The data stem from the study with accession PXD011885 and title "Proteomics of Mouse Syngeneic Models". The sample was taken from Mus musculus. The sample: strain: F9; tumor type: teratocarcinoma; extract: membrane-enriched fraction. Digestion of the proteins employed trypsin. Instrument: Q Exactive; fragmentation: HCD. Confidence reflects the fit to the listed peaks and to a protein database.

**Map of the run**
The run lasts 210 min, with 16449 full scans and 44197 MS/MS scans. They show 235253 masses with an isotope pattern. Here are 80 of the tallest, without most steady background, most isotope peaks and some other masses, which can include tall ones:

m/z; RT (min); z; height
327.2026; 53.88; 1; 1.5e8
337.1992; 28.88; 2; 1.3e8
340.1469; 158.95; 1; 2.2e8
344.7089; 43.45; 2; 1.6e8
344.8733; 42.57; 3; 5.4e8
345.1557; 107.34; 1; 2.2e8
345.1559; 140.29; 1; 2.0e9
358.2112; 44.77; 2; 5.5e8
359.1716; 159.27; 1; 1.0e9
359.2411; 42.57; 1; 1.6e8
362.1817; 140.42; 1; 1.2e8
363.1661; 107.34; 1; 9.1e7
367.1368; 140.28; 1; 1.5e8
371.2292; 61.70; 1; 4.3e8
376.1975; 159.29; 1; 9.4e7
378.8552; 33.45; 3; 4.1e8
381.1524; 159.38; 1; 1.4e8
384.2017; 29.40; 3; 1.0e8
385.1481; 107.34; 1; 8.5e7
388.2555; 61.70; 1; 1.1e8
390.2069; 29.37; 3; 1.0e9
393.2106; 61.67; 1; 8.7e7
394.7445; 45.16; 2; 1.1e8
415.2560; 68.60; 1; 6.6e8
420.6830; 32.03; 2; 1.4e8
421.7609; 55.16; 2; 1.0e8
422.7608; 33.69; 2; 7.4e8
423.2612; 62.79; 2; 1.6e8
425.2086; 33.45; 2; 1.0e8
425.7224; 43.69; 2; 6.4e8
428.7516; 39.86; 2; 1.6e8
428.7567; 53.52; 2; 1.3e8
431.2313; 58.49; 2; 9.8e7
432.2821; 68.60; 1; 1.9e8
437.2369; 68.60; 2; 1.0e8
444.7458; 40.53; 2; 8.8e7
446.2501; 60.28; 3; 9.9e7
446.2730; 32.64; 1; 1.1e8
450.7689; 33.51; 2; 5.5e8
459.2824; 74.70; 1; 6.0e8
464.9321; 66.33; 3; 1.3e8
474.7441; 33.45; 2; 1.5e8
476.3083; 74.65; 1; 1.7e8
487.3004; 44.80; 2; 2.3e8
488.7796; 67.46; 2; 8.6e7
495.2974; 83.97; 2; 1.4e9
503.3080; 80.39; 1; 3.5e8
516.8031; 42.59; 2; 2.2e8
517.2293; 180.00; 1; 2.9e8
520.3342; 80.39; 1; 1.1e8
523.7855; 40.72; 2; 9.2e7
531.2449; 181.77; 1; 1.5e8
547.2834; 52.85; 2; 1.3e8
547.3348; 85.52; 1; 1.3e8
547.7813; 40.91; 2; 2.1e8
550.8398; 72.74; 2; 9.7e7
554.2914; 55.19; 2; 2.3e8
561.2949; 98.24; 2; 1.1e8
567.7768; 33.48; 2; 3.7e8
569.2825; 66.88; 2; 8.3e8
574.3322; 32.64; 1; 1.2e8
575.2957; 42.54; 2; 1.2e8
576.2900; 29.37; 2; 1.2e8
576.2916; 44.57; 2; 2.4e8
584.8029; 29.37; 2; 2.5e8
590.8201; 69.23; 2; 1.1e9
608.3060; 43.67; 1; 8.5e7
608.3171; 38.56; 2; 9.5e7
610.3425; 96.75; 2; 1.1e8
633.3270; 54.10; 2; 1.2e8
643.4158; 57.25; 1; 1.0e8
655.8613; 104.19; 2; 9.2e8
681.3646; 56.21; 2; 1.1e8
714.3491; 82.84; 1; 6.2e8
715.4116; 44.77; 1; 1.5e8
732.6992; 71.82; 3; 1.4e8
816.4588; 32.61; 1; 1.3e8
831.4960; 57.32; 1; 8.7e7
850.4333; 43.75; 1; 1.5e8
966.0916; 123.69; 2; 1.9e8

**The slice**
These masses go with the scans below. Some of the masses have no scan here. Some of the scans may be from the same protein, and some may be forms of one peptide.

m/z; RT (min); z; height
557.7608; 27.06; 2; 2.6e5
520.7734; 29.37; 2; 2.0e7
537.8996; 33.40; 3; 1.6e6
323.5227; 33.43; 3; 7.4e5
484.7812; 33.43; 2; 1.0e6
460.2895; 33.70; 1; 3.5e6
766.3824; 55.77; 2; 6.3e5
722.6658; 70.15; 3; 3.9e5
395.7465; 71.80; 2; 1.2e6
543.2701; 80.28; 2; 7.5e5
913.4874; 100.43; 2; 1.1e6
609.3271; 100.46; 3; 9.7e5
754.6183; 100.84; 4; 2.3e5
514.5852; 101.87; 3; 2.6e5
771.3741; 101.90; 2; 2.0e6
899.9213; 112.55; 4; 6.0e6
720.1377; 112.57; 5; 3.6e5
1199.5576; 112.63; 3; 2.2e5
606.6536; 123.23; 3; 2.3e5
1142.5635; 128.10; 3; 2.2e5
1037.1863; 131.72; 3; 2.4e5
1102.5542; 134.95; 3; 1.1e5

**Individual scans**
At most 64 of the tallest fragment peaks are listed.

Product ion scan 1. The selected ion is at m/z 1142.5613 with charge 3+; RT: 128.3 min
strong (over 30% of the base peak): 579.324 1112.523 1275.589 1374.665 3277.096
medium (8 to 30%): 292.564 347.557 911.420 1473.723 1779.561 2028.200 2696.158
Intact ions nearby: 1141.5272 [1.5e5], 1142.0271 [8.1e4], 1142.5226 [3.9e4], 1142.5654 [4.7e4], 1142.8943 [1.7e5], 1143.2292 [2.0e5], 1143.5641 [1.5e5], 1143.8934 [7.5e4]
Sequences that fit:
- NLESAQWELGIEPTNQAAVVYTTESDGSFLR (low)
Identified fragments: 579.324 y5; 1112.523 y10; 1275.589 y11; 1374.665 y12; 1473.723 y13

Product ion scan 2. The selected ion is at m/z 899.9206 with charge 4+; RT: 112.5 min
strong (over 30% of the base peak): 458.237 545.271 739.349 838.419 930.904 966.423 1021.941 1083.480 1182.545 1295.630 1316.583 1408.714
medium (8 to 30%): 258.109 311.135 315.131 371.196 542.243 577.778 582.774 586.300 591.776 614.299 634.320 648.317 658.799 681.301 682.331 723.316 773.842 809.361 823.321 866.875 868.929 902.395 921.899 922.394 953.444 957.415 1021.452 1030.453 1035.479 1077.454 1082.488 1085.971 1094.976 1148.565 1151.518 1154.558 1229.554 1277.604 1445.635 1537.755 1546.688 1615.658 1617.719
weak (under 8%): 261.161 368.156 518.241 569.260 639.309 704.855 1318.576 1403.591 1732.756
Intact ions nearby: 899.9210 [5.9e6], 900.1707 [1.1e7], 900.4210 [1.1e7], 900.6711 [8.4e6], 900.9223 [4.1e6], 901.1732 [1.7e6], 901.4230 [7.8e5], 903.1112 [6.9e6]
Sequences that fit:
- FLSEHPGGEEVLLEQAGADATESFEDVGHSPDAR (very high)
Identified fragments: 458.237 y4; 545.271 y5; 682.331 y6; 739.349 y7; 838.419 y8; 953.444 y9; 1082.488 y10; 1229.554 y11; 1316.583 y12; 658.799 y12++; 1445.635 y13; 723.316 y13++; 1546.688 y14; 773.842 y14++; 1617.719 y15; 809.361 y15++; 1732.756 y16; 866.875 y16++; 902.395 y17++; 930.904 y18++; 966.423 y19++; 1030.453 y20++; 1094.976 y21++; 1151.518 y22++; 261.161 b2; 614.299 b5; 1083.480 b10; 542.243 b10++; 1182.545 b11; 591.776 b11++; 1295.630 b12; 648.317 b12++; 1408.714 b13; 704.855 b13++; 1537.755 b14; 868.929 b16++; 921.899 y18-H2O++; 922.394 y18-NH3++; 957.415 y19-H2O++; 1021.452 y20-H2O++; 1021.941 y20-NH3++; 1085.971 y21-H2O++; 582.774 b11-H2O++; 639.309 b12-H2O++; 586.300 a5; 258.109 internal-EQ; 315.131 internal-AGAD; 371.196 internal-LEQ; 569.260 internal-PGGEEV

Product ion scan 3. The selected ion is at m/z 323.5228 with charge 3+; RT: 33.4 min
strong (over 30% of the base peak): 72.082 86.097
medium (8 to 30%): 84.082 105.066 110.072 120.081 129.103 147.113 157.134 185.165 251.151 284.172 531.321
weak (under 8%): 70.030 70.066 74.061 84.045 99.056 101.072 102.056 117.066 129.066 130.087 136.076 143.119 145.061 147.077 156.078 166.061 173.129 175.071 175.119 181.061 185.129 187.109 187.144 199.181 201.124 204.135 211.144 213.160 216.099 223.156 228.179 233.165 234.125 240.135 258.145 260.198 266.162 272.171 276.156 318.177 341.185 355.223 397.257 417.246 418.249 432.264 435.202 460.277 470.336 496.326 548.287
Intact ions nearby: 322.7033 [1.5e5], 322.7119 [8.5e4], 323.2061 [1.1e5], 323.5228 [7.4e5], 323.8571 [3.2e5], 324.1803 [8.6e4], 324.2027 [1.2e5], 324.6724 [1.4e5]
Sequences that fit:
- SQGSLVLHK (very high)
Identified fragments: 147.113 y1; 74.061 y1++; 284.172 y2; 397.257 y3; 496.326 y4; 216.099 b2; 129.103 y1-H2O; 130.087 y1-NH3; 266.162 y2-H2O; 432.264 y8-H2O++; 117.066 internal-GS-CO; 145.061 internal-GS; 173.129 internal-SL-CO; 185.165 internal-LV-CO; 201.124 internal-SL; 213.160 internal-LV; 223.156 internal-LH-CO; 240.135 internal-GSL-H2O; 251.151 internal-LH; 258.145 internal-GSL; 72.082 imm(V); 84.045 imm(Q-NH3); 84.082 imm(K-NH3); 86.097 imm(L/I); 101.072 imm(Q); 110.072 imm(H)

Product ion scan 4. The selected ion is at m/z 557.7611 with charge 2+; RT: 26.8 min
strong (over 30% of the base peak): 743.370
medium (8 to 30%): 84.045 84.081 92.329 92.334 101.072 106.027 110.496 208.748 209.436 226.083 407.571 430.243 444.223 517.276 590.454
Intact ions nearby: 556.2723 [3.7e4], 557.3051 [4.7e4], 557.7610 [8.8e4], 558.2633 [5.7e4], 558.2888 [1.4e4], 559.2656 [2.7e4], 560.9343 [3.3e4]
Sequences that fit:
- ENQPESPSAR (high)
Identified fragments: 430.243 y4; 517.276 y5; 743.370 y7; 226.083 b2-H2O; 84.045 imm(E-H2O); 101.072 imm(Q)

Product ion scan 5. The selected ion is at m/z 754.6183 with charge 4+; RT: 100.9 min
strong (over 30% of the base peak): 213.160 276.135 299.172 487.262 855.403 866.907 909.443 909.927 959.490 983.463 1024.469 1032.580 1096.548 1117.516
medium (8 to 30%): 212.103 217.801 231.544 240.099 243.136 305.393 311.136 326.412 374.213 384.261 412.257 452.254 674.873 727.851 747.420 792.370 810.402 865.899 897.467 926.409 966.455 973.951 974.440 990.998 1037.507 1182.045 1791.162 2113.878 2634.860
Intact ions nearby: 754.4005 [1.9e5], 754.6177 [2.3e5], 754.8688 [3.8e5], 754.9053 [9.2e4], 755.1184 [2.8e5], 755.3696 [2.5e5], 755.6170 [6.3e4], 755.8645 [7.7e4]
Sequences that fit:
- VLLEQAGADATESFEDVGHSPDAREMLK (high)
Identified fragments: 747.420 y6; 374.213 y6++; 959.490 y8; 727.851 y13++; 792.370 y14++; 865.899 y15++; 909.443 y16++; 973.951 y17++; 1024.469 y18++; 1117.516 y20++; 213.160 b2; 897.467 b9

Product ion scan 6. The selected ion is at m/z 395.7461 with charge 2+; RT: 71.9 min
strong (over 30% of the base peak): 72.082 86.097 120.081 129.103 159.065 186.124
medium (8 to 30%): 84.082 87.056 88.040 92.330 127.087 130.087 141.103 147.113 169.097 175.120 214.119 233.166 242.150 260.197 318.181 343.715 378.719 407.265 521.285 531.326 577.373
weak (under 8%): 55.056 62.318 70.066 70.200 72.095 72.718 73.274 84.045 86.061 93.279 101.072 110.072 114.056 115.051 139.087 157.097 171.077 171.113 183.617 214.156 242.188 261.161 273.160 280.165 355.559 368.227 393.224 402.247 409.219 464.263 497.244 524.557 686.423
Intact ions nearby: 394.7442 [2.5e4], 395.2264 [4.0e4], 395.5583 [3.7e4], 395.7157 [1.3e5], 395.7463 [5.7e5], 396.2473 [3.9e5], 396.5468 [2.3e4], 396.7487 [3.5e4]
Sequences that fit:
- NVGIFLK (moderate)
Identified fragments: 147.113 y1; 260.197 y2; 407.265 y3; 577.373 y5; 214.119 b2; 129.103 y1-H2O; 130.087 y1-NH3; 242.188 y2-H2O; 87.056 a1; 186.124 a2; 157.097 internal-VG; 171.113 internal-GI; 233.166 internal-IF-CO; 261.161 internal-IF; 318.181 internal-GIF; 72.082 imm(V); 84.082 imm(K-NH3); 86.097 imm(L/I); 120.081 imm(F)

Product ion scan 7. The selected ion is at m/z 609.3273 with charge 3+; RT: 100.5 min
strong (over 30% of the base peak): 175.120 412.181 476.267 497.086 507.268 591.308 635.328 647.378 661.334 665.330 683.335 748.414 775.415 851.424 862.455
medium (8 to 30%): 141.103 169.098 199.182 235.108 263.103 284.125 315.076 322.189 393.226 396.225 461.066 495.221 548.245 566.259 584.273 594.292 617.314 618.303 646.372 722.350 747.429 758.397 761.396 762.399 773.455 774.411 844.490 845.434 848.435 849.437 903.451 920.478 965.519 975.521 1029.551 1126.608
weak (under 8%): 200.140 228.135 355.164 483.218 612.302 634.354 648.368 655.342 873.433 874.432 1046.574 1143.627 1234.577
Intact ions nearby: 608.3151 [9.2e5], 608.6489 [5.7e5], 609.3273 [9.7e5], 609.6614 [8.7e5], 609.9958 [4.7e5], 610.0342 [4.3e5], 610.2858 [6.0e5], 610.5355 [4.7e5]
Sequences that fit:
- APGEQTVPALNLQNAFR (very high)
Identified fragments: 175.120 y1; 322.189 y2; 393.226 y3; 507.268 y4; 635.328 y5; 748.414 y6; 862.455 y7; 1046.574 y9; 1143.627 y10; 169.098 b2; 355.164 b4; 483.218 b5; 584.273 b6; 683.335 b7; 851.424 b9; 618.303 y5-NH3; 845.434 y7-NH3; 1029.551 y9-NH3; 1126.608 y10-NH3; 566.259 b6-H2O; 665.330 b7-H2O; 141.103 a2; 655.342 a7; 200.140 internal-LN-CO; 228.135 internal-LN; 284.125 internal-PGE; 396.225 internal-PALN; 412.181 internal-PGEQ; 612.302 internal-PGEQTV
Probably mixed in: RFDEILEASDGIMVAR/3 at m/z 607.98, with 476.267 y4; 548.245 b4; 646.372 y6; 661.334 b5; 761.396 y7; 848.435 y8

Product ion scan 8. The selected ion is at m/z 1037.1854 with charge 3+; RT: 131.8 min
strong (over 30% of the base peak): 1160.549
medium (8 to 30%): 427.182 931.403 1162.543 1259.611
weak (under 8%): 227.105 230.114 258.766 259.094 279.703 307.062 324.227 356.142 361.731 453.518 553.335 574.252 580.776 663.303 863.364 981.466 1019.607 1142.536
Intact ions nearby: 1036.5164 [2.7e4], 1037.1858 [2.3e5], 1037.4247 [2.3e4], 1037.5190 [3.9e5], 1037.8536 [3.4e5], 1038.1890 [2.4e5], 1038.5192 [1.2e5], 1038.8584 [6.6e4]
Sequences that fit:
- EEVPEEAFPGAAAPLLTQVPTVEAPEMMR (low)
Identified fragments: 663.303 y5; 863.364 y7; 1160.549 y10; 580.776 y10++; 1259.611 y11; 259.094 b2; 931.403 b8; 1142.536 y10-H2O; 227.105 internal-PE; 230.114 internal-TQ; 324.227 internal-PLL; 356.142 internal-PEE; 427.182 internal-PEEA; 553.335 internal-PLLTQ; 574.252 internal-PEEAF

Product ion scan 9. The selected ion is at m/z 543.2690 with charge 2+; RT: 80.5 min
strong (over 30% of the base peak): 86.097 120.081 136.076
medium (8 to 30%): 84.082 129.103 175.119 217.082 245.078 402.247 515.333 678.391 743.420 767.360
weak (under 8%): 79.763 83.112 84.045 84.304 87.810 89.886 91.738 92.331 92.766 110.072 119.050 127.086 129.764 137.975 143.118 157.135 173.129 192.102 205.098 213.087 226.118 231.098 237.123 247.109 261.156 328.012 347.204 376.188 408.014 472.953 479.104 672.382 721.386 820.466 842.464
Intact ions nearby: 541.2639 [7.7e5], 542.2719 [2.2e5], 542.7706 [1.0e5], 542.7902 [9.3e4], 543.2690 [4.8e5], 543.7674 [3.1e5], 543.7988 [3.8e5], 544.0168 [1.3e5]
Sequences that fit:
- DEYYLGGLR (very high)
Identified fragments: 175.119 y1; 402.247 y4; 515.333 y5; 678.391 y6; 245.078 b2; 217.082 a2; 84.045 imm(E-H2O); 86.097 imm(L/I); 136.076 imm(Y)

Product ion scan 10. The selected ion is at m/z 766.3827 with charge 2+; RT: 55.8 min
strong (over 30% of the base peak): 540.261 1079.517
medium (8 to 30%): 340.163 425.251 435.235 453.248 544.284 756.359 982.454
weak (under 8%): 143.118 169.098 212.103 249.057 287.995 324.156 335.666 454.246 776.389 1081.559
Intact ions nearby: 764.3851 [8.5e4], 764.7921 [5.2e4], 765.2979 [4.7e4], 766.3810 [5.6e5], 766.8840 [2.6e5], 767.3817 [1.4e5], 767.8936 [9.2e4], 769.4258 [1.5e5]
Sequences that fit:
- GLGGPAPPEPDSGPQR (high)
Identified fragments: 544.284 y5; 756.359 y7; 982.454 y9; 1079.517 y10; 540.261 y10++; 453.248 b6; 776.389 b9; 435.235 b6-H2O; 143.118 a2; 425.251 a6; 169.098 internal-PA; 212.103 internal-GGP; 324.156 internal-PPE

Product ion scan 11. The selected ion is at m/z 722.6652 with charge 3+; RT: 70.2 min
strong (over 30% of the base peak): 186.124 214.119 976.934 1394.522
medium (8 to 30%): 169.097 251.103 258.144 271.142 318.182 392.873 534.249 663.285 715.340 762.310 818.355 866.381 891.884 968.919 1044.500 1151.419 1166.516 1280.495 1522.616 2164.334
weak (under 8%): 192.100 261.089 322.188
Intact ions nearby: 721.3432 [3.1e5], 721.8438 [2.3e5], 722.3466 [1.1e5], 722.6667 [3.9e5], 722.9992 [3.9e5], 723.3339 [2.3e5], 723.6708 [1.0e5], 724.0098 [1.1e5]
Sequences that fit:
- NVGIFLKNEDDEEEEEEK (very high)
Identified fragments: 534.249 y4; 663.285 y5; 1151.419 y9; 1394.522 y11; 1522.616 y12; 818.355 y13++; 891.884 y14++; 976.934 y16++; 214.119 b2; 271.142 b3; 258.144 y2-H2O; 186.124 a2; 318.182 internal-GIF

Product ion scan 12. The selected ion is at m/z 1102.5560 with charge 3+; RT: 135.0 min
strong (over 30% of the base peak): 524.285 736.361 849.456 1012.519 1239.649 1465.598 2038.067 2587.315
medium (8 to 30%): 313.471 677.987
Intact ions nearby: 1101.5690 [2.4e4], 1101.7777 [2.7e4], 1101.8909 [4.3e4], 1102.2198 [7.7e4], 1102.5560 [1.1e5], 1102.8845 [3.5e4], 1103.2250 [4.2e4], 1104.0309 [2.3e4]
Sequences that fit:
- IDAMTPTLGSSNNQLSSSFLQVYIPDYSVR with an M+2 precursor (low)
Identified fragments: 524.285 y4; 736.361 y6; 849.456 y7; 1012.519 y8; 1239.649 y10

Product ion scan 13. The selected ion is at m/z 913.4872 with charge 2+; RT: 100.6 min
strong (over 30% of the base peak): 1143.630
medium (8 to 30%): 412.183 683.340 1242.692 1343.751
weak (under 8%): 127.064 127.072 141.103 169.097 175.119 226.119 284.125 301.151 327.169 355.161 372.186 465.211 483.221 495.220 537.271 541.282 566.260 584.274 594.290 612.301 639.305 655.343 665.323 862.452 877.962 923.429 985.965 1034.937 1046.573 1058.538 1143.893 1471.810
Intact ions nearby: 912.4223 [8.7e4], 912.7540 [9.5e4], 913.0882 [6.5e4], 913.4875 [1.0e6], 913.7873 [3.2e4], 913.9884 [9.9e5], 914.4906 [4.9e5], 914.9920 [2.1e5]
Same neutral mass as scan 7, in a different charge state and at about the same time. The peaks in common include that scan's b4, b5, b6, b7, y1, y7, y9 and y10.
Sequences that fit:
- APGEQTVPALNLQNAFR (very high)
Identified fragments: 175.119 y1; 862.452 y7; 1046.573 y9; 1143.630 y10; 1242.692 y11; 1343.751 y12; 1471.810 y13; 877.962 y16++; 169.097 b2; 226.119 b3; 355.161 b4; 483.221 b5; 584.274 b6; 683.340 b7; 465.211 b5-H2O; 566.260 b6-H2O; 665.323 b7-H2O; 141.103 a2; 327.169 a4; 655.343 a7; 284.125 internal-PGE; 412.183 internal-PGEQ; 612.301 internal-PGEQTV

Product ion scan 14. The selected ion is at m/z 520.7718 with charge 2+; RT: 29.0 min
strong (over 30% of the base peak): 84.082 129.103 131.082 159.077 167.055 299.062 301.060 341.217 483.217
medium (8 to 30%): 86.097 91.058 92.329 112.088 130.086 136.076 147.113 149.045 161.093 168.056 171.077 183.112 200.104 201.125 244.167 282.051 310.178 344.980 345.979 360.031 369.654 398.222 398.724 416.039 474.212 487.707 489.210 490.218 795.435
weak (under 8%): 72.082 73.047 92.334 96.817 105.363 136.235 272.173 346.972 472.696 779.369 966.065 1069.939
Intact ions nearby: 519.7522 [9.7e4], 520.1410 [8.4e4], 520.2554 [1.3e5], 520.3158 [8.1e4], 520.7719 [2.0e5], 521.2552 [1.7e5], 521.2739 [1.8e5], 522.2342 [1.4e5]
Sequences that fit:
- SASPGNSVPPK (high)
Identified fragments: 147.113 y1; 244.167 y2; 341.217 y3; 795.435 y8; 398.222 y8++; 159.077 b2; 129.103 y1-H2O; 130.086 y1-NH3; 779.369 b9-H2O; 131.082 a2; 72.082 imm(V); 84.082 imm(K-NH3); 398.724 y8++ M+1

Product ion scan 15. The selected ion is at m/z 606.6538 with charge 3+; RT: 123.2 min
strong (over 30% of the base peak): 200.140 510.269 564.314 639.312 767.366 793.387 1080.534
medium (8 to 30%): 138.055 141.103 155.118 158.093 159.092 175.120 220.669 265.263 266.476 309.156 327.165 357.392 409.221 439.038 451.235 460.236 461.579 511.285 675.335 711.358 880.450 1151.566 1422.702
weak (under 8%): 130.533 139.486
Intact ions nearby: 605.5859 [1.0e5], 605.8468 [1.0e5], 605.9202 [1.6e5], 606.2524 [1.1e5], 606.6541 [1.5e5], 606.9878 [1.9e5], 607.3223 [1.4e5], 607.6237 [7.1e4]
Sequences that fit:
- NLPAGTLAAEIQETFSR (very high)
Identified fragments: 175.120 y1; 409.221 y3; 510.269 y4; 639.312 y5; 767.366 y6; 880.450 y7; 1080.534 y9; 1151.566 y10; 1422.702 y13; 158.093 y1-NH3; 200.140 a2; 327.165 internal-PAGT; 511.285 internal-PAGTLA

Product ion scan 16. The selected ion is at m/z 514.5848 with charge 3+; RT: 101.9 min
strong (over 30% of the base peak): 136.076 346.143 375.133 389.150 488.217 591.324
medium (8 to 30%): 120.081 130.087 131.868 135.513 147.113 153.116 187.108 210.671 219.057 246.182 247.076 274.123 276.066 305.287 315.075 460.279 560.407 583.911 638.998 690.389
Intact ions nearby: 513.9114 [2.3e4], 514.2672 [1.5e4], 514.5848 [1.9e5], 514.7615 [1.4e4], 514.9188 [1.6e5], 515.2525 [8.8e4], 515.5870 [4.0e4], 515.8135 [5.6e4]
Sequences that fit:
- IC[Carbamidomethyl]DVYNSVMDVVK (very high)
Identified fragments: 147.113 y1; 246.182 y2; 460.279 y4; 591.324 y5; 690.389 y6; 274.123 b2; 389.150 b3; 488.217 b4; 130.087 y1-NH3; 187.108 internal-SV; 247.076 internal-MD; 276.066 internal-C[Carbamidomethyl]D; 346.143 internal-VMD; 375.133 internal-C[Carbamidomethyl]DV; 136.076 imm(Y)

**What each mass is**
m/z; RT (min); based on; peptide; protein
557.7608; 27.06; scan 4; ENQPESPSAR; Las1l
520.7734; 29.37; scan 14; SASPGNSVPPK; Afg3l1
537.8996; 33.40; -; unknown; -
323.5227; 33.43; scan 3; SQGSLVLHK; Ralb
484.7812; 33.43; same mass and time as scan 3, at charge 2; SQGSLVLHK; Ralb
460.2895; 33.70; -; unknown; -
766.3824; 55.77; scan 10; GLGGPAPPEPDSGPQR; Cnnm2
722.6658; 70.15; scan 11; NVGIFLKNEDDEEEEEEK; Supt16h
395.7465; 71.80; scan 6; NVGIFLK (uncertain); Supt16h, if the peptide is right
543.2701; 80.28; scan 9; DEYYLGGLR; Pex10
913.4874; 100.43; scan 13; APGEQTVPALNLQNAFR; Supt16h
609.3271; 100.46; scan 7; APGEQTVPALNLQNAFR; Supt16h
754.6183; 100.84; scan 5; VLLEQAGADATESFEDVGHSPDAREMLK; Cyb5b
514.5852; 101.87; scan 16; IC[Carbamidomethyl]DVYNSVMDVVK; Supt16h
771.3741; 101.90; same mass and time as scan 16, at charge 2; IC[Carbamidomethyl]DVYNSVMDVVK; Supt16h
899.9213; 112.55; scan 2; FLSEHPGGEEVLLEQAGADATESFEDVGHSPDAR; Cyb5b
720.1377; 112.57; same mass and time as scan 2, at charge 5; FLSEHPGGEEVLLEQAGADATESFEDVGHSPDAR; Cyb5b
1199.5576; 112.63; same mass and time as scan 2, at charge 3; FLSEHPGGEEVLLEQAGADATESFEDVGHSPDAR; Cyb5b
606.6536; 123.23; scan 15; NLPAGTLAAEIQETFSR; Rbm19
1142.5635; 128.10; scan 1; NLESAQWELGIEPTNQAAVVYTTESDGSFLR (uncertain); Afg3l1, if the peptide is right
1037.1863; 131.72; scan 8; EEVPEEAFPGAAAPLLTQVPTVEAPEMMR (uncertain); Bcl2l13, if the peptide is right
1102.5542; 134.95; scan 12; IDAMTPTLGSSNNQLSSSFLQVYIPDYSVR with an M+2 precursor (uncertain); Cnnm2, if the peptide is right

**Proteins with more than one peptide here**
- Scans 2 and 5: 2 peptides of Cytochrome b5 type B (Cyb5b, Q9CQX2). These scans cover residues 51-88 of its 146 residues.
- Scans 7, 11, 13 and 16: 3 peptides of FACT complex subunit SPT16 (Supt16h, Q920B9). These scans cover residues 322-334, 427-444 and 607-623 of its 1047 residues. Scan 6 may belong here too.